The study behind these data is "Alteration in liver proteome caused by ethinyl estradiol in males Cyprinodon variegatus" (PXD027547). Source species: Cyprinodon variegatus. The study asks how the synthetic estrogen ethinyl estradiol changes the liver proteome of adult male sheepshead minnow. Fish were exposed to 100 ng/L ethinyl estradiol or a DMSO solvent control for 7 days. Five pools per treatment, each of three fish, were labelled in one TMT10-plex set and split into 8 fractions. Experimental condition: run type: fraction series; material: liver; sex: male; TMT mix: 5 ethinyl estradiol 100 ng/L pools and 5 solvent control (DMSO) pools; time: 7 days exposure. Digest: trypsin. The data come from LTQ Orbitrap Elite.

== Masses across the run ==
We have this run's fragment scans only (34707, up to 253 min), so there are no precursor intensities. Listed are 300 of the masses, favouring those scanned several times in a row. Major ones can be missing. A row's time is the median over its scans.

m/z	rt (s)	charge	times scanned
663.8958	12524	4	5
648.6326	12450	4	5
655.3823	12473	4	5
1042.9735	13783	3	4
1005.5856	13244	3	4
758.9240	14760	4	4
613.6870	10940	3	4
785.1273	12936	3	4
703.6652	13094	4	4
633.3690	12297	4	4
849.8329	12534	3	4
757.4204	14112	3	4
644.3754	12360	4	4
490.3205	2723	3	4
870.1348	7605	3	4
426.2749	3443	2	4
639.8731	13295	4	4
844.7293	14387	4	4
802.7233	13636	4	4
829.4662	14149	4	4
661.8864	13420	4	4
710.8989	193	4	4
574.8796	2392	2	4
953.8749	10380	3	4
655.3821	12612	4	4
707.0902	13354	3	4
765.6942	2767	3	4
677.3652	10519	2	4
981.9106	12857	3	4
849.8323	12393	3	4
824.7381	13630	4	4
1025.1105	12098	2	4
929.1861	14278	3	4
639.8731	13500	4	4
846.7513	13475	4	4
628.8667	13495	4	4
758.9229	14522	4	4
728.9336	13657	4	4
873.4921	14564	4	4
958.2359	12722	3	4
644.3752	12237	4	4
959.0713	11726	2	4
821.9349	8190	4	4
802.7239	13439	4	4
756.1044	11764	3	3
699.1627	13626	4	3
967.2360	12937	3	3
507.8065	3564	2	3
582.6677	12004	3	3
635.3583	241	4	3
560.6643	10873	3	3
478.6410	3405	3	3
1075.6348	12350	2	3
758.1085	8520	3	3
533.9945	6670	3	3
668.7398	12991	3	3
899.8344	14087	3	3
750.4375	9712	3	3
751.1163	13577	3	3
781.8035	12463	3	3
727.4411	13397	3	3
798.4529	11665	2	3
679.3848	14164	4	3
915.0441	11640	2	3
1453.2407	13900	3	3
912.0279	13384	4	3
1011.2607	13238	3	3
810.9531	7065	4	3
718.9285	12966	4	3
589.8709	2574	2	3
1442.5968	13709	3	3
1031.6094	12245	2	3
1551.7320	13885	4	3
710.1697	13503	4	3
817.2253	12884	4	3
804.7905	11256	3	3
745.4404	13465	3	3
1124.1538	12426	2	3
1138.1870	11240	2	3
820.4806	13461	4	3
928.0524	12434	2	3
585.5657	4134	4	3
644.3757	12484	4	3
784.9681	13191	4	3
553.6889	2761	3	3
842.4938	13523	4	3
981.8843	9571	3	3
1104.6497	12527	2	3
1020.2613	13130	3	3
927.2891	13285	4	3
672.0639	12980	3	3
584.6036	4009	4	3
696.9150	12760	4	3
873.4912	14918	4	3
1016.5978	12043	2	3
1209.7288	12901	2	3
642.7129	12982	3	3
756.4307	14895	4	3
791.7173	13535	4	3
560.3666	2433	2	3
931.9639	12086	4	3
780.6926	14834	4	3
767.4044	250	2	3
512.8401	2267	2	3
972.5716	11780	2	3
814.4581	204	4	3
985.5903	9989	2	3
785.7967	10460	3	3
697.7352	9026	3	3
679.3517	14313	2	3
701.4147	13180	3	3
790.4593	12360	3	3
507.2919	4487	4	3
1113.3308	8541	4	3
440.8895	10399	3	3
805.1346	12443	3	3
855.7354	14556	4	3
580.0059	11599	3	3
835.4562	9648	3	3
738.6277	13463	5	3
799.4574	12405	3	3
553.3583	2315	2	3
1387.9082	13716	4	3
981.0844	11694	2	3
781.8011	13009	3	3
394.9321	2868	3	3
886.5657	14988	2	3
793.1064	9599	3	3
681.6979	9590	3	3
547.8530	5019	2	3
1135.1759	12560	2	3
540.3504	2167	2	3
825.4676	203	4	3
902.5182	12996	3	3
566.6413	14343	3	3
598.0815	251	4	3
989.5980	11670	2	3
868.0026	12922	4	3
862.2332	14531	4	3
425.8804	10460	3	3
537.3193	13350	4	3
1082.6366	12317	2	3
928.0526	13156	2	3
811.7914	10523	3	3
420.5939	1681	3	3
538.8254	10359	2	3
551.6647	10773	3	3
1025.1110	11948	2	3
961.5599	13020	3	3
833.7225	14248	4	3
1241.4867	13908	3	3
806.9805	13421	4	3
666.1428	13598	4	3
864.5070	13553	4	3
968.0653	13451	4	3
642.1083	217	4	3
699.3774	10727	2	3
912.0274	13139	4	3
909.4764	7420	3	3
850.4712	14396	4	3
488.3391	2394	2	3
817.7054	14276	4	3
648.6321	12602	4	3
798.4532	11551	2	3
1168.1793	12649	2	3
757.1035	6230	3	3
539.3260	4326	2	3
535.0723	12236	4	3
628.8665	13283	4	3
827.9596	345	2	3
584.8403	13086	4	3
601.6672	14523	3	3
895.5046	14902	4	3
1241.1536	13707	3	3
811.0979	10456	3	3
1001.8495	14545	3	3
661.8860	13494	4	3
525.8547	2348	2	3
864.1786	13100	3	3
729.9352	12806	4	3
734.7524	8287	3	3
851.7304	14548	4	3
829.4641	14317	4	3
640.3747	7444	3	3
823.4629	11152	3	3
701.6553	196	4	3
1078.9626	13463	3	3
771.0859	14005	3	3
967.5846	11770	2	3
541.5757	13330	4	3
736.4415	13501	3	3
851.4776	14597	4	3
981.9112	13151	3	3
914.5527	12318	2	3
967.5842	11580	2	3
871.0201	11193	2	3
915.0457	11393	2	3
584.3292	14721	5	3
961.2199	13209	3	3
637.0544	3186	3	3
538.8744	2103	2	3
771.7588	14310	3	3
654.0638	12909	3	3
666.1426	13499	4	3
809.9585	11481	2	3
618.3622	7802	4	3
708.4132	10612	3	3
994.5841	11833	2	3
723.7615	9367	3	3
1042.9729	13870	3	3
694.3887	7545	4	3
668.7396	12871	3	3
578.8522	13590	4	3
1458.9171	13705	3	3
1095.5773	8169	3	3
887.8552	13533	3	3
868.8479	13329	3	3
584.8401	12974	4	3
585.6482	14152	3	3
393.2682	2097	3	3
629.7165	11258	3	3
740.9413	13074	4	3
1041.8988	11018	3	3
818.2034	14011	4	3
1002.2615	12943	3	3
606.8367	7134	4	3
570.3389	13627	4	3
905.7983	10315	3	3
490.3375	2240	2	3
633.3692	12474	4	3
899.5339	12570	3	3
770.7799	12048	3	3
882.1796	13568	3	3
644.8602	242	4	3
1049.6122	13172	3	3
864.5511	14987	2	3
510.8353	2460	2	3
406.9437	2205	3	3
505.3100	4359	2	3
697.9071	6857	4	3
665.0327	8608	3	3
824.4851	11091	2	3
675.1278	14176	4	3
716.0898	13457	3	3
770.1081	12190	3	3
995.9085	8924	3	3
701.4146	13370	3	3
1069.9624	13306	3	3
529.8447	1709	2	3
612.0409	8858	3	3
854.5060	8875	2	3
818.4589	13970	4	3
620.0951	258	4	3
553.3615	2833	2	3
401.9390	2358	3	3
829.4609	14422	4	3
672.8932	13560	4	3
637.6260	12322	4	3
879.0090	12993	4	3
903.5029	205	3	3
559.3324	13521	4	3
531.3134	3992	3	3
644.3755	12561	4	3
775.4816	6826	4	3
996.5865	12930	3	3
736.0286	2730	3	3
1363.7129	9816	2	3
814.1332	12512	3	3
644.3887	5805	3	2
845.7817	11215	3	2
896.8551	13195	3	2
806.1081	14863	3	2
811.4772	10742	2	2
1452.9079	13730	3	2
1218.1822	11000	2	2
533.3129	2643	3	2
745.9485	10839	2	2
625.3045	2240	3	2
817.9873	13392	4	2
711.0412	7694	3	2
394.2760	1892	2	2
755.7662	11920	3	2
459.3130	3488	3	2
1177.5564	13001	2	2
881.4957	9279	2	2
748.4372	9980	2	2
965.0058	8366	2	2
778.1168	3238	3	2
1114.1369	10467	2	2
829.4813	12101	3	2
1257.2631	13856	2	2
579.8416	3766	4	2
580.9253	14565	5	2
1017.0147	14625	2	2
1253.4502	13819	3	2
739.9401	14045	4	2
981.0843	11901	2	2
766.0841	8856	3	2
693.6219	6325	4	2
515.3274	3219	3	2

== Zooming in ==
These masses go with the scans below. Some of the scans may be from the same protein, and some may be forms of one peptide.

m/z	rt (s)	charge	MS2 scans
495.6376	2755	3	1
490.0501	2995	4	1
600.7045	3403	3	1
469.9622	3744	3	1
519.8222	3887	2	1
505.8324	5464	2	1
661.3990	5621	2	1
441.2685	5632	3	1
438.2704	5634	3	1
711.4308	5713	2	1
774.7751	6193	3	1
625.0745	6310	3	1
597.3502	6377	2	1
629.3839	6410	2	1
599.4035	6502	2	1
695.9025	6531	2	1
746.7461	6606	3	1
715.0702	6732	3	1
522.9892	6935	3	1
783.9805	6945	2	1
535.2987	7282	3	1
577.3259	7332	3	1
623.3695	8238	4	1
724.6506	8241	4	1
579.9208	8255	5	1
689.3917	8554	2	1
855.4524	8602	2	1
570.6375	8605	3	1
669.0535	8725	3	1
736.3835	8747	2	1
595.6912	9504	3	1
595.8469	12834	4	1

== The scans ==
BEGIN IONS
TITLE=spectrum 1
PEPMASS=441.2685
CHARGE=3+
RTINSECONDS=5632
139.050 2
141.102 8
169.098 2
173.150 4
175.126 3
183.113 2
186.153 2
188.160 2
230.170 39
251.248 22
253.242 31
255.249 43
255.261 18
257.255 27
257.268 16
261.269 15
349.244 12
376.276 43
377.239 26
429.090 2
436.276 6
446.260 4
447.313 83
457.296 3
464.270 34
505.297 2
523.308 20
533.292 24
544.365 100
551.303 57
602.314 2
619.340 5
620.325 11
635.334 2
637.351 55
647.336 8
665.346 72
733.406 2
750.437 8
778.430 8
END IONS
Marked peaks: 376.276 is y(1) +K(tmt), 447.313 is y(2) +A, 544.365 is y(3) +P, 377.239 is b(1) +(tmt)-F, 464.270 is b(2) +S, 551.303 is b(3) +S, 665.346 is b(4) +N, 778.430 is b(5) +L, 446.260 is b(2)-H2O, 533.292 is b(3)-H2O, 647.336 is b(4)-H2O, 349.244 is a(1), 436.276 is a(2), 523.308 is a(3), 637.351 is a(4), 750.437 is a(5), 141.102 is int(PA-CO), 169.098 is int(PA), 230.170 is whole tag
Putative peptide: (tmt)-FSSNLPAK(tmt), probability 0.99
From: Large ribosomal subunit protein eL33 (A0A3Q2G7M4)

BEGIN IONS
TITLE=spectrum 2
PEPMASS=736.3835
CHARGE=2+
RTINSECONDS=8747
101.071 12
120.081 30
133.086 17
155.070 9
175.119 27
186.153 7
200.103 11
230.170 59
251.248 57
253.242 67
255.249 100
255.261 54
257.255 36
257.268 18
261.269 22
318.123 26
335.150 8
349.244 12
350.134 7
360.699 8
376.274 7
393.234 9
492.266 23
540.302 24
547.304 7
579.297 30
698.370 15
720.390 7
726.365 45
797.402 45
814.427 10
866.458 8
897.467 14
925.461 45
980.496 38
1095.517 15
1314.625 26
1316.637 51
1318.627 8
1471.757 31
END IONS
Marked peaks: 175.119 is y(1) +R, 335.150 is y(2) +C(cam), 547.304 is y(4) +VL, 980.496 is y(8), 1095.517 is y(9) +D, 492.266 is b(2) +(tmt)-FD, 579.297 is b(3) +S, 726.365 is b(4) +F, 797.402 is b(5) +A, 925.461 is b(6) +Q, 318.123 is y(2)-NH3, 349.244 is a(1), 698.370 is a(4), 897.467 is a(6), 1471.757 is precursor, 350.134 is int(DSF), 101.071 is Imm-Q, 120.081 is Imm-F, 230.170 is whole tag
Putative peptide: (tmt)-FDSFAQVLC(cam)R, probability 0.99
From: FinTRIM family, member 82 (A0A3Q2D7F3)

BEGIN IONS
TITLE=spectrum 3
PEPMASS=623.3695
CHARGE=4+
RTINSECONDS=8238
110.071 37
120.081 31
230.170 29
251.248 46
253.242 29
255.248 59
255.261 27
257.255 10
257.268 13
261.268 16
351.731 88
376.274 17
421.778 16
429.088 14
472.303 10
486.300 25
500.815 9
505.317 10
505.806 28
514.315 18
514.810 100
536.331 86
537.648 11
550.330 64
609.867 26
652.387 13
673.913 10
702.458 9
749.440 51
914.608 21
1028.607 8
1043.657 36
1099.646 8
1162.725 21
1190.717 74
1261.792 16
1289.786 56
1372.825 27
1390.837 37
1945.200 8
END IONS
Marked peaks: 376.274 is y(1) +K(tmt), 505.317 is y(2) +E, 652.387 is y(3) +F, 749.440 is y(4) +P, 914.608 is b(4), 1043.657 is b(5) +E, 1190.717 is b(6) +F, 1289.786 is b(7) +V, 1390.837 is b(8) +T, 1372.825 is b(8)-H2O, 1162.725 is a(6), 1261.792 is a(7), 110.071 is Imm-H, 120.081 is Imm-F, 230.170 is whole tag
Putative peptide: (tmt)-LK(tmt)VDEFVTHTLPFEK(tmt), probability 0.99
From: S-(hydroxymethyl)glutathione dehydrogenase (A0A3Q2DLU3)

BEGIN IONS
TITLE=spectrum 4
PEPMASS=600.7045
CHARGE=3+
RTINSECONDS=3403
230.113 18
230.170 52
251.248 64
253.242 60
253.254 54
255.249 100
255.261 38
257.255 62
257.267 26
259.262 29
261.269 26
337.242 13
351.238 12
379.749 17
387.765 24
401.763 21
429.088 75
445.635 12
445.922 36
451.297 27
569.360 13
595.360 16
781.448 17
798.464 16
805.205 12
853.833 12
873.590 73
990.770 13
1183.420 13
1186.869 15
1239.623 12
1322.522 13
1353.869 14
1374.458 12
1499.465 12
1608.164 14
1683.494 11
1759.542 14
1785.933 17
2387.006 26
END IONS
Marked peaks: 230.113 is y(2) +PN, 798.464 is y(6), 351.238 is b(2)++ +(tmt)-K(tmt)N, 401.763 is b(3)++ +T, 451.297 is b(4)++ +V, 569.360 is y(3)-H2O, 230.170 is whole tag
Putative peptide: (tmt)-K(tmt)NTVTPGGK(tmt)PN, probability 0.80
From: Large ribosomal subunit protein eL33 (A0A3Q2G7M4), if the peptide is right

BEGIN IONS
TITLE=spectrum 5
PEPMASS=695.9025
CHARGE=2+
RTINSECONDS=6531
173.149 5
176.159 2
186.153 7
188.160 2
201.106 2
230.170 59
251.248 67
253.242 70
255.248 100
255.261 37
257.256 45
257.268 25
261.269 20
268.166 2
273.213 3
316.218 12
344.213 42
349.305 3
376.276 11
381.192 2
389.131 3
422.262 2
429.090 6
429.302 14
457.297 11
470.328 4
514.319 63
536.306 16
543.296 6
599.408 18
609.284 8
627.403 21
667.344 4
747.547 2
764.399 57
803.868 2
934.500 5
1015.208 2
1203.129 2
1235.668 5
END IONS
Marked peaks: 376.276 is y(1) +K(tmt), 536.306 is y(2) +C(cam), 667.344 is y(3) +M, 764.399 is y(4) +P, 934.500 is y(6) +GI, 344.213 is b(1) +(tmt)-N, 457.297 is b(2) +I, 514.319 is b(3) +G, 627.403 is b(4) +I, 316.218 is a(1), 429.302 is a(2), 599.408 is a(4), 268.166 is int(GIP), 389.131 is int(PMC(cam)), 230.170 is whole tag
Putative peptide: (tmt)-NIGIPMC(cam)K(tmt), probability 0.99
From: Tetratricopeptide repeat protein 38 (A0A3Q2D021)

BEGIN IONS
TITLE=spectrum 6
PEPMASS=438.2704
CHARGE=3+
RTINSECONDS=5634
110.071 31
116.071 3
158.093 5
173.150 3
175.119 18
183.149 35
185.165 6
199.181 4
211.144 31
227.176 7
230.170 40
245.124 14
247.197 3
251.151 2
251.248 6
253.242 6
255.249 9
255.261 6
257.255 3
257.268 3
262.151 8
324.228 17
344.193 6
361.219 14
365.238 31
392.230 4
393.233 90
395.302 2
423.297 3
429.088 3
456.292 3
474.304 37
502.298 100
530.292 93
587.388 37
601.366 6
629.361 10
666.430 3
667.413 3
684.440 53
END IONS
Marked peaks: 175.119 is y(1) +R, 262.151 is y(2) +S, 361.219 is y(3) +V, 474.304 is y(4) +L, 587.388 is y(5) +L, 684.440 is y(6) +P, 393.233 is b(1) +(tmt)-Y, 530.292 is b(2) +H, 629.361 is b(3) +V, 158.093 is y(1)-NH3, 245.124 is y(2)-NH3, 344.193 is y(3)-NH3, 456.292 is y(4)-H2O, 666.430 is y(6)-H2O, 667.413 is y(6)-NH3, 365.238 is a(1), 502.298 is a(2), 601.366 is a(3), 183.149 is int(PL-CO), 199.181 is int(LL-CO), 211.144 is int(PL), 227.176 is int(LL), 324.228 is int(PLL), 423.297 is int(VPLL), 110.071 is Imm-H, 230.170 is whole tag
Putative peptide: (tmt)-YHVPLLVSR, probability 0.99
From: 5-hydroxyisourate hydrolase (A0A3Q2DFW8)

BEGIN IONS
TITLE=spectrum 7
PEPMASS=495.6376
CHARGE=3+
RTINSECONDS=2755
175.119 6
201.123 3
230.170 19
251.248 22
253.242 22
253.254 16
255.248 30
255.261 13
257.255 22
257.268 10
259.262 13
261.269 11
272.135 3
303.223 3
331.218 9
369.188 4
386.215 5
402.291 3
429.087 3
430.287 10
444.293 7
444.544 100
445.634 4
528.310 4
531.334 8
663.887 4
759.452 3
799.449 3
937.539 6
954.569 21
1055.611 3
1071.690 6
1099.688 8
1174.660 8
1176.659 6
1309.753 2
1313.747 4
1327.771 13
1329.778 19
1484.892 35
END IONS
Marked peaks: 175.119 is y(1) +R, 386.215 is y(3) +PN, 954.569 is y(7), 1055.611 is y(8) +T, 528.310 is y(8)++, 331.218 is b(1) +(tmt)-T, 430.287 is b(2) +V, 531.334 is b(3) +T, 1099.688 is b(7), 272.135 is y(2)-NH3, 369.188 is y(3)-NH3, 937.539 is y(7)-NH3, 303.223 is a(1), 402.291 is a(2), 1071.690 is a(7), 1484.892 is precursor, 230.170 is whole tag
Putative peptide: (tmt)-TVTPGGK(tmt)PNR, probability 0.99
From: Large ribosomal subunit protein eL33 (A0A3Q2G7M4)

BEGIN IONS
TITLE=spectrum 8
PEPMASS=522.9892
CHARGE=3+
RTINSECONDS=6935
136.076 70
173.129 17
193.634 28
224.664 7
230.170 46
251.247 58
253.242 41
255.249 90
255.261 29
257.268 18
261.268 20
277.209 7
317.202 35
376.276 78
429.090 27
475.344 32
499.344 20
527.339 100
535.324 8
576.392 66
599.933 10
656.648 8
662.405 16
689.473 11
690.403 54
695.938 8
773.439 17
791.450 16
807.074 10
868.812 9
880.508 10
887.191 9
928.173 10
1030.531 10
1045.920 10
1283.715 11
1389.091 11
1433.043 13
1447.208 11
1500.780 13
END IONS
Marked peaks: 376.276 is y(1) +K(tmt), 475.344 is y(2) +V, 576.392 is y(3) +T, 689.473 is y(4) +I, 317.202 is b(1) +(tmt)-S, 527.339 is b(3) +PL, 690.403 is b(4) +Y, 791.450 is b(5) +T, 773.439 is b(5)-H2O, 499.344 is a(3), 662.405 is a(4), 136.076 is Imm-Y, 230.170 is whole tag
Putative peptide: (tmt)-SPLYTSITVK(tmt), probability 0.99
From: UDP-glucuronosyltransferase (A0A3Q2CS43)

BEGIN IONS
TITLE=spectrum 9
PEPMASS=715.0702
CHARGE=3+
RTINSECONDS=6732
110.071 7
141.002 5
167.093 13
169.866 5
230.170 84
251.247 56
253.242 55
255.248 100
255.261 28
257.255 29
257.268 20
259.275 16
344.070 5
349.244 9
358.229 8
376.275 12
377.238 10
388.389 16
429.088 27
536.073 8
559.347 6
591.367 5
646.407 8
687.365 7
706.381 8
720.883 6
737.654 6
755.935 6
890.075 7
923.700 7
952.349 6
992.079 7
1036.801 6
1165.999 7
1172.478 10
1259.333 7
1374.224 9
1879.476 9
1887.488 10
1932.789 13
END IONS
Marked peaks: nothing assigned
Putative peptide: no peptide assigned

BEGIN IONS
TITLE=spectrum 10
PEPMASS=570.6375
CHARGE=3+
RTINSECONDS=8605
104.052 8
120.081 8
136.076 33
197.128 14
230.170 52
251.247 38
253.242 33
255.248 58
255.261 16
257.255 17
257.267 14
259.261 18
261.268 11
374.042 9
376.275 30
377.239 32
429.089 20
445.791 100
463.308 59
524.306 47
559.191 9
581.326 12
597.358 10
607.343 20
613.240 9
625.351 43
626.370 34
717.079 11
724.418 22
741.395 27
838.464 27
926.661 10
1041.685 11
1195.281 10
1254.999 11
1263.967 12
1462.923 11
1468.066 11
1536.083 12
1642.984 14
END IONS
Marked peaks: 376.275 is y(1) +K(tmt), 463.308 is y(2) +S, 626.370 is y(3) +Y, 741.395 is y(4) +D, 377.239 is b(1) +(tmt)-F, 524.306 is b(2) +F, 625.351 is b(3) +T, 724.418 is b(4) +V, 838.464 is b(5) +N, 607.343 is b(3)-H2O, 597.358 is a(3), 104.052 is Imm-M, 120.081 is Imm-F, 136.076 is Imm-Y, 230.170 is whole tag
Putative peptide: (tmt)-FFTVNMDYSK(tmt), probability 0.99
From: Cytochrome c oxidase subunit NDUFA4 (A0A3Q2DK13)

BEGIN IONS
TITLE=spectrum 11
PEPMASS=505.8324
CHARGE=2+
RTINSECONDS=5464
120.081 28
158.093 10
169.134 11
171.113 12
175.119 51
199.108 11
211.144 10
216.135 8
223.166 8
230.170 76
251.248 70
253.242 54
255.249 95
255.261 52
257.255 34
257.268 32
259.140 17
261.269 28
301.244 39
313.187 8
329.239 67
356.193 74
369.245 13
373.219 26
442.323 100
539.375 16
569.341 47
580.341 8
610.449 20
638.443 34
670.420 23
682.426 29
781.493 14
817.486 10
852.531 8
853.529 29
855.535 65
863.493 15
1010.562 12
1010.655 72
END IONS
Marked peaks: 175.119 is y(1) +R, 373.219 is y(3) +PT, 569.341 is y(5) +PV, 682.426 is y(6) +L, 329.239 is b(1) +(tmt)-V, 442.323 is b(2) +L, 539.375 is b(3) +P, 638.443 is b(4) +V, 158.093 is y(1)-NH3, 259.140 is y(2)-NH3, 356.193 is y(3)-NH3, 301.244 is a(1), 610.449 is a(4), 1010.655 is precursor, 230.170 is whole tag
Putative peptide: (tmt)-VLPVPTR, probability 0.98
From: malate synthase (A0A3Q2C8C9)

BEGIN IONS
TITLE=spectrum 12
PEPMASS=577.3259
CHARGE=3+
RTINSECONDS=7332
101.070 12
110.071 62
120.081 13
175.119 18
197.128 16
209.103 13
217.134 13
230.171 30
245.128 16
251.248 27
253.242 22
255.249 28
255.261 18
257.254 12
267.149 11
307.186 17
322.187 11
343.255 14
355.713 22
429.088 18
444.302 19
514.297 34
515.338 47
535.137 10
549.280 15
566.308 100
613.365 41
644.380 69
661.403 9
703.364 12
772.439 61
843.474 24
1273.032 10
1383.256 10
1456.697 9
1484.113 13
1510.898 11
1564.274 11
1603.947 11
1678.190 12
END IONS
Marked peaks: 175.119 is y(1) +R, 322.187 is y(2) +F, 566.308 is y(4) +PF, 703.364 is y(5) +H, 343.255 is b(1) +(tmt)-L, 444.302 is b(2) +T, 515.338 is b(3) +A, 644.380 is b(4) +E, 772.439 is b(5) +Q, 843.474 is b(6) +A, 549.280 is y(4)-NH3, 209.103 is int(AH), 217.134 is int(PF-CO), 245.128 is int(PF), 101.070 is Imm-Q, 110.071 is Imm-H, 120.081 is Imm-F, 230.171 is whole tag
Putative peptide: (tmt)-LTAEQALAHPFFR, probability 0.99
From: phosphorylase kinase (A0A3Q2EKJ5)

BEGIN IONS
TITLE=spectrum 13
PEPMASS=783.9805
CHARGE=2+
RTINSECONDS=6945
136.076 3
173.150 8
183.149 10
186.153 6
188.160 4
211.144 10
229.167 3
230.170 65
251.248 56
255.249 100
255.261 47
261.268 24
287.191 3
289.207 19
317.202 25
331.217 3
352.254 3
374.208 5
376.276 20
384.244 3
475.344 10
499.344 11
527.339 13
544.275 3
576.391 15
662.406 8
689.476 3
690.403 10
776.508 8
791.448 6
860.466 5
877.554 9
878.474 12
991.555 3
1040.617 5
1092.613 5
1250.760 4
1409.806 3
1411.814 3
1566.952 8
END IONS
Same neutral mass as scan 8, at another charge and at about the same time. Recurring here: that scan's b(1), b(3), b(4), b(5), y(1), y(2), y(3) and y(4).
Marked peaks: 376.276 is y(1) +K(tmt), 475.344 is y(2) +V, 576.391 is y(3) +T, 689.476 is y(4) +I, 776.508 is y(5) +S, 877.554 is y(6) +T, 1040.617 is y(7) +Y, 1250.760 is y(9) +PL, 317.202 is b(1) +(tmt)-S, 527.339 is b(3) +PL, 690.403 is b(4) +Y, 791.448 is b(5) +T, 878.474 is b(6) +S, 1092.613 is b(8) +IT, 860.466 is b(6)-H2O, 289.207 is a(1), 499.344 is a(3), 662.406 is a(4), 1566.952 is precursor, 374.208 is int(PLY), 136.076 is Imm-Y, 230.170 is whole tag
Putative peptide: (tmt)-SPLYTSITVK(tmt), probability 0.99
From: UDP-glucuronosyltransferase (A0A3Q2CS43)

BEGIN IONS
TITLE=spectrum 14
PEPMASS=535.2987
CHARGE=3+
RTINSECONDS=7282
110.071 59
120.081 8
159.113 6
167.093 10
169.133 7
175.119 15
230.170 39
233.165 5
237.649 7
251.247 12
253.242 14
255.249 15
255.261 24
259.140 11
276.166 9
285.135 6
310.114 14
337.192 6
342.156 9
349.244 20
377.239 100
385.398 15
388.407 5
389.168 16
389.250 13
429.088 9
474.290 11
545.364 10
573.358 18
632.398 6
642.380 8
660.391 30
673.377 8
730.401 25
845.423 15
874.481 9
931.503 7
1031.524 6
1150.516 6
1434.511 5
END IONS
Marked peaks: 175.119 is y(1) +R, 276.166 is y(2) +T, 389.250 is y(3) +L, 673.377 is y(5) +HF, 337.192 is y(5)++, 730.401 is y(6) +G, 845.423 is y(7) +D, 1031.524 is y(9) +SV, 377.239 is b(1) +(tmt)-F, 474.290 is b(2) +P, 573.358 is b(3) +V, 660.391 is b(4) +S, 874.481 is b(6) +VD, 931.503 is b(7) +G, 259.140 is y(2)-NH3, 642.380 is b(4)-H2O, 349.244 is a(1), 545.364 is a(3), 632.398 is a(4), 285.135 is int(HF), 310.114 is int(DGH), 342.156 is int(GHF), 110.071 is Imm-H, 120.081 is Imm-F, 230.170 is whole tag
Putative peptide: (tmt)-FPVSVDGHFLTR, probability 0.90
From: Liver carboxylesterase 2-like (A0A3Q2CHP4)

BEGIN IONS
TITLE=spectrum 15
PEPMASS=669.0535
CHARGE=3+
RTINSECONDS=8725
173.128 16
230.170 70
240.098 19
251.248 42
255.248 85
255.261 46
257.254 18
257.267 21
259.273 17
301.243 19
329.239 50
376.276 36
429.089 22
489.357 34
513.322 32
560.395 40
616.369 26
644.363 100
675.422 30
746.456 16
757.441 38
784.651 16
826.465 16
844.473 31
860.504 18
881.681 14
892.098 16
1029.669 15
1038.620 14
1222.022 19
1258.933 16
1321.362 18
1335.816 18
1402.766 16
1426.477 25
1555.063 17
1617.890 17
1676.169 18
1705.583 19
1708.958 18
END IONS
Marked peaks: 376.276 is y(1) +K(tmt), 489.357 is y(2) +L, 560.395 is y(3) +A, 675.422 is y(4) +D, 746.456 is y(5) +A, 860.504 is y(6) +N, 329.239 is b(1) +(tmt)-V, 513.322 is b(3) +PS, 644.363 is b(4) +M, 757.441 is b(5) +L, 844.473 is b(6) +S, 826.465 is b(6)-H2O, 301.243 is a(1), 616.369 is a(4), 230.170 is whole tag
Putative peptide: (tmt)-VPSMLSTSLNADALK(tmt), probability 0.99
From: Exportin-2 (A0A3Q2GB85)

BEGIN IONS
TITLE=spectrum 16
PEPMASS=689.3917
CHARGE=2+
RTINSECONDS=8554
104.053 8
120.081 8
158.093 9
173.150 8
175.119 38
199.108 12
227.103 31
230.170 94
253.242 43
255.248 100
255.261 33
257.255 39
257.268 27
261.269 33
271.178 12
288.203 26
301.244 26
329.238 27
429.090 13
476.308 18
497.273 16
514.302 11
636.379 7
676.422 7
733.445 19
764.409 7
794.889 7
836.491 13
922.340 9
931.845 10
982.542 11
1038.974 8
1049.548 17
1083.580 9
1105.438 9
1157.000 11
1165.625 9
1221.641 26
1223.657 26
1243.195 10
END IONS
Marked peaks: 175.119 is y(1) +R, 288.203 is y(2) +L, 514.302 is y(4) +PE, 1049.548 is y(9), 329.238 is b(1) +(tmt)-V, 476.308 is b(2) +F, 676.422 is b(4) +LS, 733.445 is b(5) +G, 158.093 is y(1)-NH3, 271.178 is y(2)-NH3, 497.273 is y(4)-NH3, 301.244 is a(1), 104.053 is Imm-M, 120.081 is Imm-F, 230.170 is whole tag
Putative peptide: (tmt)-VFLSGMPELR, probability 0.99
From: AP-1 complex subunit mu-1 (A0A3Q2CVD6)

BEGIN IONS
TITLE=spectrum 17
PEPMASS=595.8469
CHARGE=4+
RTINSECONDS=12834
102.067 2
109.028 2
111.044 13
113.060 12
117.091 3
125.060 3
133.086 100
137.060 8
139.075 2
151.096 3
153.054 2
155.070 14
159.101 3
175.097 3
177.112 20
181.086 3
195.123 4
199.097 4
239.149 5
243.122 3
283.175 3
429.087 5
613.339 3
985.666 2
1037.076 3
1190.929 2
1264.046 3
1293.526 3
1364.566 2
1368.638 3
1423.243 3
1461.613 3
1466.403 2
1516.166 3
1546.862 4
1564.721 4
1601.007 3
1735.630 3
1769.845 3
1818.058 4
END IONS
Marked peaks: nothing assigned
Putative peptide: no confident match

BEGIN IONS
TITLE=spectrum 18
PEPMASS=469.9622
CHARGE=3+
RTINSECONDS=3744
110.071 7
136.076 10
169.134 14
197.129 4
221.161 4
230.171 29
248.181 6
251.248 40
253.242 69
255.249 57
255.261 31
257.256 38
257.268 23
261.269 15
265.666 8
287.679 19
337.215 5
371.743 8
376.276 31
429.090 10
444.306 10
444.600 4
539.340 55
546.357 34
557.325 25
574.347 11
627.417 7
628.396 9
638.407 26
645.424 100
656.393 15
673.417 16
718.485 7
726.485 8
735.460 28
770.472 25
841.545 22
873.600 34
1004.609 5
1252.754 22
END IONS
Marked peaks: 376.276 is y(1) +K(tmt), 539.340 is y(2) +Y, 638.407 is y(3) +V, 735.460 is y(4) +P, 574.347 is b(3) +(tmt)-RTS, 287.679 is b(3)++, 673.417 is b(4) +V, 337.215 is b(4)++, 770.472 is b(5) +P, 557.325 is b(3)-NH3, 656.393 is b(4)-NH3, 546.357 is a(3), 645.424 is a(4), 136.076 is Imm-Y, 230.171 is whole tag
Putative peptide: (tmt)-RTSVPVYK(tmt), probability 0.99
From: Keratin 18a, tandem duplicate 1 (A0A3Q2DAG1) (or a close relative)

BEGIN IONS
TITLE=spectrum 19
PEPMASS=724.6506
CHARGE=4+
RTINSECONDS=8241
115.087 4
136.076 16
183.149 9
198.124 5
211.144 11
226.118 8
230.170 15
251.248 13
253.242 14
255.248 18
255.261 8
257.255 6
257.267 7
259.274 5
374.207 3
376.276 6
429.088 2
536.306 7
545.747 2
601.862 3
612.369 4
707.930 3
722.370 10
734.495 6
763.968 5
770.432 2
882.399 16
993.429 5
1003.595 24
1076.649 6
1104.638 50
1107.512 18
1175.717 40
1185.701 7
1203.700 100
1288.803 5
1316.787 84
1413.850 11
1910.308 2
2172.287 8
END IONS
Marked peaks: 376.276 is y(1) +K(tmt), 536.306 is y(2) +C(cam), 722.370 is y(4) +GE, 882.399 is y(5) +C(cam), 1107.512 is y(7) +PQ, 734.495 is b(2) +(tmt)-FK(tmt), 1003.595 is b(5) +PGD, 1104.638 is b(6) +T, 1203.700 is b(7) +V, 1316.787 is b(8) +I, 1413.850 is b(9) +P, 763.968 is b(10)++ +L, 993.429 is y(6)-NH3, 545.747 is y(7)-NH3++, 1185.701 is b(7)-H2O, 1076.649 is a(6), 1175.717 is a(7), 1288.803 is a(8), 183.149 is int(IP-CO), 198.124 is int(PQ-CO), 211.144 is int(IP), 226.118 is int(PQ), 374.207 is int(PLY), 136.076 is Imm-Y, 230.170 is whole tag
Putative peptide: (tmt)-FK(tmt)PGDTVIPLYVPQC(cam)GEC(cam)K(tmt), probability 0.99
From: S-(hydroxymethyl)glutathione dehydrogenase (A0A3Q2DLU3)

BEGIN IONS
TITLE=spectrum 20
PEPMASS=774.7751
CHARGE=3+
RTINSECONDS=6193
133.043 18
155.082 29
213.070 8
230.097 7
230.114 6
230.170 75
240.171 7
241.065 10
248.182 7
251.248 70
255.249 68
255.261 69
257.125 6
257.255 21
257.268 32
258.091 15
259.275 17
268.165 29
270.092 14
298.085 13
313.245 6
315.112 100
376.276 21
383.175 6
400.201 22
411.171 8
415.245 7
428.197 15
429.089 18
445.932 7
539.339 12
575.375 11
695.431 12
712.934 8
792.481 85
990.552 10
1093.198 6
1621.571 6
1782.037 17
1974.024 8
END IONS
Marked peaks: 376.276 is y(1) +K(tmt), 539.339 is y(2) +Y, 695.431 is y(4) +GV, 792.481 is y(5) +P, 575.375 is y(6)++ +K(tmt), 712.934 is y(8)++ +QF, 1782.037 is y(11) +TQQ, 258.091 is b(2) +C(cam)P, 315.112 is b(3) +G, 428.197 is b(4) +L, 133.043 is a(1), 230.097 is a(2), 400.201 is a(4), 268.165 is int(PGL), 230.170 is whole tag
Putative peptide: C(cam)PGLITQQQFK(tmt)PGVYK(tmt), probability 0.99
From: 5-hydroxyisourate hydrolase (A0A3Q2DFW8)

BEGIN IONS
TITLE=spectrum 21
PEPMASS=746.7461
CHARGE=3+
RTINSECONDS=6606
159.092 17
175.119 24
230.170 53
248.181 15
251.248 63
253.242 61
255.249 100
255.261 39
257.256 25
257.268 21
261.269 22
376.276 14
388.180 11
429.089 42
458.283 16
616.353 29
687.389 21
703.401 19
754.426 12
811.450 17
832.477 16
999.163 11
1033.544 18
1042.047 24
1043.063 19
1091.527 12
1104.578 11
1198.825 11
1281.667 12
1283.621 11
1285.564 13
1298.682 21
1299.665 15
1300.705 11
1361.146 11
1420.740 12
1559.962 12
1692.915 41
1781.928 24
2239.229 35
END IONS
Marked peaks: 175.119 is y(1) +R, 1033.544 is y(9), 1104.578 is y(10) +A, 1298.682 is y(12) +PP, 458.283 is b(2) +(tmt)-LD, 616.353 is b(4) +TG, 687.389 is b(5) +A, 703.401 is b(12)++, 1281.667 is y(12)-NH3, 159.092 is Imm-W, 230.170 is whole tag
Putative peptide: (tmt)-LDTGAPRPPATVTNAVSWR, probability 0.90
From: AP-1 complex subunit mu-1 (A0A3Q2CVD6)

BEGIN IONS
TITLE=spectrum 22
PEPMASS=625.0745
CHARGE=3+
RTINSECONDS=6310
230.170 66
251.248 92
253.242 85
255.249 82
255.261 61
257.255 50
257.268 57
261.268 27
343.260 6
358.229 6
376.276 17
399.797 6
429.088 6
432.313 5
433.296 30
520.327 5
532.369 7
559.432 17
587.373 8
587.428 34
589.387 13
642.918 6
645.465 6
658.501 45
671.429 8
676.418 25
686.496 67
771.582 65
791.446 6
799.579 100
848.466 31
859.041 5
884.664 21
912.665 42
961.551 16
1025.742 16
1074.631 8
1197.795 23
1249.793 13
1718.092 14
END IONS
Marked peaks: 376.276 is y(1) +K(tmt), 433.296 is y(2) +G, 532.369 is y(3) +V, 589.387 is y(4) +G, 676.418 is y(5) +S, 791.446 is y(6) +D, 848.466 is y(7) +G, 961.551 is y(8) +L, 1074.631 is y(9) +I, 587.428 is b(1) +(tmt)-K(tmt), 686.496 is b(2) +V, 799.579 is b(3) +I, 912.665 is b(4) +I, 1025.742 is b(5) +L, 1197.795 is b(7) +GD, 642.918 is b(8)++ +S, 671.429 is b(9)++ +G, 559.432 is a(1), 658.501 is a(2), 771.582 is a(3), 884.664 is a(4), 230.170 is whole tag
Putative peptide: (tmt)-K(tmt)VIILGDSGVGK(tmt), probability 0.99
From: RAB7a, member RAS oncogene family (A0A3Q2CRC1)

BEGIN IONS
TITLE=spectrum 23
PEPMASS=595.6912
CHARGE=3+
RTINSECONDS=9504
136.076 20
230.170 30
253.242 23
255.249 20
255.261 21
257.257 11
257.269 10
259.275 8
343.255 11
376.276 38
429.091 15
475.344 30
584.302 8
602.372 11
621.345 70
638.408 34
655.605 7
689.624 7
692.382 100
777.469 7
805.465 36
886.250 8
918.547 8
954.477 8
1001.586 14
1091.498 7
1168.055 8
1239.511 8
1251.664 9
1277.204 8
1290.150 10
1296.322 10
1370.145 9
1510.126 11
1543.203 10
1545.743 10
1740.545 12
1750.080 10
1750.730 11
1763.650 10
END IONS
Marked peaks: 376.276 is y(1) +K(tmt), 475.344 is y(2) +V, 638.408 is y(3) +Y, 343.255 is b(1) +(tmt)-L, 621.345 is b(3) +YD, 692.382 is b(4) +A, 805.465 is b(5) +I, 918.547 is b(6) +L, 1001.586 is b(7)-H2O, 777.469 is a(5), 136.076 is Imm-Y, 230.170 is whole tag
Putative peptide: (tmt)-LYDAILTQYVK(tmt), probability 0.99
From: Tetratricopeptide repeat protein 38 (A0A3Q2D021)

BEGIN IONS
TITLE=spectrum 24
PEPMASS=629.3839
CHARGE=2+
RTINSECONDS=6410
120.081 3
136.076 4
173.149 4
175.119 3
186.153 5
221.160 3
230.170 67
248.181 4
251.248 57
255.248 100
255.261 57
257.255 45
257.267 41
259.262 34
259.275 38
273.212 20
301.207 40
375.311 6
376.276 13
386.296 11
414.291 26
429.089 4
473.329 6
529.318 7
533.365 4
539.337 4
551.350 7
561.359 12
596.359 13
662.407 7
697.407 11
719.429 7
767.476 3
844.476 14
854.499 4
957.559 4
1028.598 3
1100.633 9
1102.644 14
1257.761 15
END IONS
Marked peaks: 376.276 is y(1) +K(tmt), 539.337 is y(2) +Y, 596.359 is y(3) +G, 697.407 is y(4) +T, 844.476 is y(5) +F, 957.559 is y(6) +I, 301.207 is b(1) +(tmt)-A, 414.291 is b(2) +I, 561.359 is b(3) +F, 662.407 is b(4) +T, 719.429 is b(5) +G, 273.212 is a(1), 386.296 is a(2), 533.365 is a(3), 1257.761 is precursor, 120.081 is Imm-F, 136.076 is Imm-Y, 230.170 is whole tag
Putative peptide: (tmt)-AIFTGYK(tmt), probability 0.99
From: Large ribosomal subunit protein eL33 (A0A3Q2G7M4)

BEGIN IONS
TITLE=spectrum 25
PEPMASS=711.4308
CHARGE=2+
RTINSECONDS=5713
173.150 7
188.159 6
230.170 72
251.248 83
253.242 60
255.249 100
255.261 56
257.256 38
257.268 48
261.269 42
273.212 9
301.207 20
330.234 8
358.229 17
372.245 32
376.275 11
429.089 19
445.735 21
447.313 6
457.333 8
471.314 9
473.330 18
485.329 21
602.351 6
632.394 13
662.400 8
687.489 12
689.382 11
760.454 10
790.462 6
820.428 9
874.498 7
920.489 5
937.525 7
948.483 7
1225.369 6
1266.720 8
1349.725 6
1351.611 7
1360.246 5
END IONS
Marked peaks: 376.275 is y(1) +K(tmt), 447.313 is y(2) +A, 662.400 is y(4) +NT, 790.462 is y(5) +Q, 937.525 is y(6) +F, 301.207 is b(1) +(tmt)-A, 372.245 is b(2) +A, 485.329 is b(3) +L, 632.394 is b(4) +F, 760.454 is b(5) +Q, 874.498 is b(6) +N, 273.212 is a(1), 457.333 is a(3), 230.170 is whole tag
Putative peptide: (tmt)-AALFQNTAK(tmt), probability 0.99
From: phosphorylase kinase (A0A3Q2EKJ5)

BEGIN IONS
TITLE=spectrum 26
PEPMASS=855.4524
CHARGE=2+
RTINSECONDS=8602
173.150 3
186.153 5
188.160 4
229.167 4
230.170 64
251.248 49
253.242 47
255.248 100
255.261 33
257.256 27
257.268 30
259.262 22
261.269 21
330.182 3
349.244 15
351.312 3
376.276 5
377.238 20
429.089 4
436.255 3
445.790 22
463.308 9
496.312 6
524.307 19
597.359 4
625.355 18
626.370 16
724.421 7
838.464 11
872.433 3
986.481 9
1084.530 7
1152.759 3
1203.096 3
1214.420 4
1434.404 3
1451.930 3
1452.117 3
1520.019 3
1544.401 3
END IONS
The same neutral mass as scan 10, at another charge and at about the same time. Shared peaks include scan 10's b(1), b(2), b(3), b(4), b(5), y(1), y(2) and y(3).
Marked peaks: 376.276 is y(1) +K(tmt), 463.308 is y(2) +S, 626.370 is y(3) +Y, 872.433 is y(5) +MD, 986.481 is y(6) +N, 377.238 is b(1) +(tmt)-F, 524.307 is b(2) +F, 625.355 is b(3) +T, 724.421 is b(4) +V, 838.464 is b(5) +N, 1084.530 is b(7) +MD, 349.244 is a(1), 496.312 is a(2), 597.359 is a(3), 230.170 is whole tag
Putative peptide: (tmt)-FFTVNMDYSK(tmt), probability 0.99
From: Cytochrome c oxidase subunit NDUFA4 (A0A3Q2DK13)

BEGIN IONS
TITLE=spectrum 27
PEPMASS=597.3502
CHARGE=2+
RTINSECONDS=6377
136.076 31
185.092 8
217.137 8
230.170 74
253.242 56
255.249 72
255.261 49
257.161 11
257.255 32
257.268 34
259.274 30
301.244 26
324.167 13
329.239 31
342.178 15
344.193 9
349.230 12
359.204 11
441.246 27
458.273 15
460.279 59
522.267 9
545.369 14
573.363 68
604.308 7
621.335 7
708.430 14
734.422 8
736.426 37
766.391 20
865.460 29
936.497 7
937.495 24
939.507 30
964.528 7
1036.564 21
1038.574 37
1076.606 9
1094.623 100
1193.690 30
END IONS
Marked peaks: 458.273 is y(4), 621.335 is y(5) +Y, 734.422 is y(6) +L, 865.460 is y(7) +M, 329.239 is b(1) +(tmt)-V, 460.279 is b(2) +M, 573.363 is b(3) +L, 736.426 is b(4) +Y, 1076.606 is b(7) +PSR, 257.161 is y(2)-NH3, 344.193 is y(3)-NH3, 441.246 is y(4)-NH3, 604.308 is y(5)-NH3, 359.204 is y(6)-NH3++, 301.244 is a(1), 545.369 is a(3), 708.430 is a(4), 1193.690 is precursor, 136.076 is Imm-Y, 230.170 is whole tag
Putative peptide: (tmt)-VMLYPSRV, probability 0.99
From: Large ribosomal subunit protein eL33 (A0A3Q2G7M4)

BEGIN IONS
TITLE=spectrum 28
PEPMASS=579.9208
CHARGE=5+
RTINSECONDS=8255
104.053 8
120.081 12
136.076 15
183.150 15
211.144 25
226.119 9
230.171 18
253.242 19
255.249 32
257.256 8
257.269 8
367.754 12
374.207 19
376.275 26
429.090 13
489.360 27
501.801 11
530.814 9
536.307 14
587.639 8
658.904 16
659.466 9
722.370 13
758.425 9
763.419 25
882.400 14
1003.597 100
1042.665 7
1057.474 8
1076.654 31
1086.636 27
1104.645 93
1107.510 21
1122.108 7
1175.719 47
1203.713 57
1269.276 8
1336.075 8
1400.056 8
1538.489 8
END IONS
The same neutral mass as scan 19, at another charge and at about the same time. The peaks in common include scan 19's b(5), b(6), b(7), y(1), y(2), y(4), y(5) and y(7).
Marked peaks: 376.275 is y(1) +K(tmt), 536.307 is y(2) +C(cam), 722.370 is y(4) +GE, 882.400 is y(5) +C(cam), 1107.510 is y(7) +PQ, 367.754 is b(2)++ +(tmt)-FK(tmt), 1003.597 is b(5) +PGD, 1104.645 is b(6) +T, 1203.713 is b(7) +V, 658.904 is b(8)++ +I, 1086.636 is b(6)-H2O, 1076.654 is a(6), 1175.719 is a(7), 183.150 is int(IP-CO), 211.144 is int(IP), 226.119 is int(PQ), 374.207 is int(PLY), 120.081 is Imm-F, 136.076 is Imm-Y, 230.171 is whole tag
Putative peptide: (tmt)-FK(tmt)PGDTVIPLYVPQC(cam)GEC(cam)K(tmt), probability 0.99
From: S-(hydroxymethyl)glutathione dehydrogenase (A0A3Q2DLU3)

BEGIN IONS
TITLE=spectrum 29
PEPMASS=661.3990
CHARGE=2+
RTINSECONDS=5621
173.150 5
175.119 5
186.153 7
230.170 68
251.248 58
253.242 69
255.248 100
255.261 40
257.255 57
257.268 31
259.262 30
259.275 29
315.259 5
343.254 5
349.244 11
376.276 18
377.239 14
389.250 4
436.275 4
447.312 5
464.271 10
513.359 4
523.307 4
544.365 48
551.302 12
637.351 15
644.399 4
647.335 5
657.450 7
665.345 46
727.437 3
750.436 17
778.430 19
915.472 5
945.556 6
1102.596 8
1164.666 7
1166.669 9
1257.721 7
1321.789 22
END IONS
Same neutral mass as scan 1, at another charge and at about the same time. The peaks in common include scan 1's b(1), b(2), b(3), b(4), b(5), y(1), y(2) and y(3).
Marked peaks: 376.276 is y(1) +K(tmt), 447.312 is y(2) +A, 544.365 is y(3) +P, 657.450 is y(4) +L, 945.556 is y(7) +SSN, 377.239 is b(1) +(tmt)-F, 464.271 is b(2) +S, 551.302 is b(3) +S, 665.345 is b(4) +N, 778.430 is b(5) +L, 647.335 is b(4)-H2O, 349.244 is a(1), 436.275 is a(2), 523.307 is a(3), 637.351 is a(4), 750.436 is a(5), 1321.789 is precursor, 230.170 is whole tag
Putative peptide: (tmt)-FSSNLPAK(tmt), probability 0.99
From: Large ribosomal subunit protein eL33 (A0A3Q2G7M4)

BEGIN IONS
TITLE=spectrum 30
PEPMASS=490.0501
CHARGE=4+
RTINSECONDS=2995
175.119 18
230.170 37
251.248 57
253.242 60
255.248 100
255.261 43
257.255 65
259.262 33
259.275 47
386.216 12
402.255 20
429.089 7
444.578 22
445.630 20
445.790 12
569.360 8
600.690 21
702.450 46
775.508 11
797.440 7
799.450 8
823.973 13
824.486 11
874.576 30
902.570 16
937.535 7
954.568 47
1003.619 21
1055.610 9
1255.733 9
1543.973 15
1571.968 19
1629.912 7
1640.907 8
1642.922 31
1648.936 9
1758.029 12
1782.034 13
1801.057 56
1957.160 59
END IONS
Relative to scan 7, the neutral mass is about 472.28 Da heavier. The peaks in common include scan 7's y(1), y(3), y(7) and y(8). Moved by the same mass: that scan's b(2) to 902.570 (b(4) here), b(3) to 1003.619 (b(5) here), b(7) to 1571.968 (b(9) here).
Marked peaks: 175.119 is y(1) +R, 386.216 is y(3) +PN, 954.568 is y(7), 1055.610 is y(8) +T, 1255.733 is y(10) +TV, 702.450 is b(2) +(tmt)-K(tmt)N(deam), 402.255 is b(3)++ +T, 902.570 is b(4) +V, 1003.619 is b(5) +T, 1571.968 is b(9), 937.535 is y(7)-NH3, 775.508 is a(3), 874.576 is a(4), 1543.973 is a(9), 569.360 is int(K(tmt)PN), 230.170 is whole tag
Putative peptide: (tmt)-K(tmt)N(deam)TVTPGGK(tmt)PNR, probability 0.99
From: Large ribosomal subunit protein eL33 (A0A3Q2G7M4)

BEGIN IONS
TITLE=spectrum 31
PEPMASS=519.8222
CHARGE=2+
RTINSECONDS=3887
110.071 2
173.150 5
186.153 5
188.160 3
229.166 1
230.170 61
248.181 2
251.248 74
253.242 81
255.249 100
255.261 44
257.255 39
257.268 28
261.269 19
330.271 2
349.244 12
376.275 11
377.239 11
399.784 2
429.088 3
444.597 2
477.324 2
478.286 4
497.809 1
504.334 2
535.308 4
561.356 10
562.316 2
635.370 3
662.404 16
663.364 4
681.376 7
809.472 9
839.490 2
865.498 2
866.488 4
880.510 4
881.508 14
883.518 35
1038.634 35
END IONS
Marked peaks: 376.275 is y(1) +K(tmt), 504.334 is y(2) +Q, 561.356 is y(3) +G, 478.286 is b(4), 535.308 is b(5) +G, 663.364 is b(6) +Q, 635.370 is a(6), 1038.634 is precursor, 110.071 is Imm-H, 230.170 is whole tag
Putative peptide: AHRIGQK(tmt), probability 0.30
From: BTAF1 RNA polymerase II, B-TFIID transcription factor-associated (A0A3Q2CHX5), if the peptide is right

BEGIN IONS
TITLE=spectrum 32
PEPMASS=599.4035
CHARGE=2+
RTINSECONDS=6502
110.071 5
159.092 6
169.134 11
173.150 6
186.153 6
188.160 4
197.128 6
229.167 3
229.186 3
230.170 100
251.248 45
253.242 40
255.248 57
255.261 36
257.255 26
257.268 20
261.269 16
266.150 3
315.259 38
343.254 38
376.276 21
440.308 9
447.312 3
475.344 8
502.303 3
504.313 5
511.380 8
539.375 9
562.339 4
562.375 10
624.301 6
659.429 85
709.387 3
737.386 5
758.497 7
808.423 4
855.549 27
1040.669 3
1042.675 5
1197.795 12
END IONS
Marked peaks: 376.276 is y(1) +K(tmt), 475.344 is y(2) +V, 562.375 is y(3) +S, 659.429 is y(4) +P, 758.497 is y(5) +V, 855.549 is y(6) +P, 343.254 is b(1) +(tmt)-L, 440.308 is b(2) +P, 539.375 is b(3) +V, 315.259 is a(1), 511.380 is a(3), 1197.795 is precursor, 230.170 is whole tag
Putative peptide: (tmt)-LPVPSVK(tmt), probability 0.99
From: carnitine O-palmitoyltransferase (A0A3Q2D2D2)

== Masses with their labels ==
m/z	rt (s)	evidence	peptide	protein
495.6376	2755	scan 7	(tmt)-TVTPGGK(tmt)PNR	Large ribosomal subunit protein eL33 (A0A3Q2G7M4)
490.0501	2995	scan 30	(tmt)-K(tmt)N(deam)TVTPGGK(tmt)PNR	Large ribosomal subunit protein eL33 (A0A3Q2G7M4)
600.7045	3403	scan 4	(tmt)-K(tmt)NTVTPGGK(tmt)PN (uncertain)	Large ribosomal subunit protein eL33 (A0A3Q2G7M4), if the peptide is right
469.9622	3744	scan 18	(tmt)-RTSVPVYK(tmt)	Keratin 18a, tandem duplicate 1 (A0A3Q2DAG1) (or a close relative)
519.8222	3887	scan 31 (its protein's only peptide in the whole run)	AHRIGQK(tmt) (only a guess)	BTAF1 RNA polymerase II, B-TFIID transcription factor-associated (A0A3Q2CHX5), if the peptide is right (rests on one peptide)
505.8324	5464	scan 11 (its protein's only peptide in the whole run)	(tmt)-VLPVPTR	malate synthase (A0A3Q2C8C9) (rests on one peptide)
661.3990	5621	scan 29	(tmt)-FSSNLPAK(tmt)	Large ribosomal subunit protein eL33 (A0A3Q2G7M4)
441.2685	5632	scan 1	(tmt)-FSSNLPAK(tmt)	Large ribosomal subunit protein eL33 (A0A3Q2G7M4)
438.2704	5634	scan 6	(tmt)-YHVPLLVSR	5-hydroxyisourate hydrolase (A0A3Q2DFW8)
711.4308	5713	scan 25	(tmt)-AALFQNTAK(tmt)	phosphorylase kinase (A0A3Q2EKJ5)
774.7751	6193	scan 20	C(cam)PGLITQQQFK(tmt)PGVYK(tmt)	5-hydroxyisourate hydrolase (A0A3Q2DFW8)
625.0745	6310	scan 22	(tmt)-K(tmt)VIILGDSGVGK(tmt)	RAB7a, member RAS oncogene family (A0A3Q2CRC1)
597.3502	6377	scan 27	(tmt)-VMLYPSRV	Large ribosomal subunit protein eL33 (A0A3Q2G7M4)
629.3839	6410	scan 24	(tmt)-AIFTGYK(tmt)	Large ribosomal subunit protein eL33 (A0A3Q2G7M4)
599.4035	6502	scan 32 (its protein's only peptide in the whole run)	(tmt)-LPVPSVK(tmt)	carnitine O-palmitoyltransferase (A0A3Q2D2D2) (rests on one peptide)
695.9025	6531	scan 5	(tmt)-NIGIPMC(cam)K(tmt)	Tetratricopeptide repeat protein 38 (A0A3Q2D021)
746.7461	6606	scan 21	(tmt)-LDTGAPRPPATVTNAVSWR	AP-1 complex subunit mu-1 (A0A3Q2CVD6)
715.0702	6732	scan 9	no label	-
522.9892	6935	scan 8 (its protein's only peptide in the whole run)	(tmt)-SPLYTSITVK(tmt)	UDP-glucuronosyltransferase (A0A3Q2CS43) (rests on one peptide)
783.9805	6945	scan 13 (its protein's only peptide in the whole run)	(tmt)-SPLYTSITVK(tmt)	UDP-glucuronosyltransferase (A0A3Q2CS43) (rests on one peptide)
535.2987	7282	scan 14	(tmt)-FPVSVDGHFLTR	Liver carboxylesterase 2-like (A0A3Q2CHP4)
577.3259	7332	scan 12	(tmt)-LTAEQALAHPFFR	phosphorylase kinase (A0A3Q2EKJ5)
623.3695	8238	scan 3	(tmt)-LK(tmt)VDEFVTHTLPFEK(tmt)	S-(hydroxymethyl)glutathione dehydrogenase (A0A3Q2DLU3)
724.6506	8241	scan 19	(tmt)-FK(tmt)PGDTVIPLYVPQC(cam)GEC(cam)K(tmt)	S-(hydroxymethyl)glutathione dehydrogenase (A0A3Q2DLU3)
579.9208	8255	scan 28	(tmt)-FK(tmt)PGDTVIPLYVPQC(cam)GEC(cam)K(tmt)	S-(hydroxymethyl)glutathione dehydrogenase (A0A3Q2DLU3)
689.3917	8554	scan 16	(tmt)-VFLSGMPELR	AP-1 complex subunit mu-1 (A0A3Q2CVD6)
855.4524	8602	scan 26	(tmt)-FFTVNMDYSK(tmt)	Cytochrome c oxidase subunit NDUFA4 (A0A3Q2DK13)
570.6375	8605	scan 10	(tmt)-FFTVNMDYSK(tmt)	Cytochrome c oxidase subunit NDUFA4 (A0A3Q2DK13)
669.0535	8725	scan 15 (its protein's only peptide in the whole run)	(tmt)-VPSMLSTSLNADALK(tmt)	Exportin-2 (A0A3Q2GB85) (rests on one peptide)
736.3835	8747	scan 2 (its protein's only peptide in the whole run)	(tmt)-FDSFAQVLC(cam)R	FinTRIM family, member 82 (A0A3Q2D7F3) (rests on one peptide)
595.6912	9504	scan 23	(tmt)-LYDAILTQYVK(tmt)	Tetratricopeptide repeat protein 38 (A0A3Q2D021)
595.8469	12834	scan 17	no label	-

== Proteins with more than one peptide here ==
- Scans 1, 7, 24, 27, 29 and 30: 5 peptides of Large ribosomal subunit protein eL33 (A0A3Q2G7M4). These scans cover residues 9-15, 55-66, 88-95 and 103-110 of its 110 residues. Scan 4 may belong here too.
- Scans 3, 19 and 28: 2 peptides of S-(hydroxymethyl)glutathione dehydrogenase (A0A3Q2DLU3). These scans cover residues 85-103 and 342-356 of its 376 residues.
- Scans 5 and 23: 2 peptides of Tetratricopeptide repeat protein 38 (A0A3Q2D021). These scans cover residues 32-42 and 376-383 of its 469 residues.
- Scans 6 and 20: 2 peptides of 5-hydroxyisourate hydrolase (A0A3Q2DFW8). These scans cover residues 73-88 and 122-130 of its 139 residues.
- Scans 12 and 25: 2 peptides of phosphorylase kinase (A0A3Q2EKJ5). These scans cover residues 280-292 and 371-379 of its 390 residues.
- Scans 16 and 21: 2 peptides of AP-1 complex subunit mu-1 (A0A3Q2CVD6). These scans cover residues 142-160 and 202-211 of its 423 residues.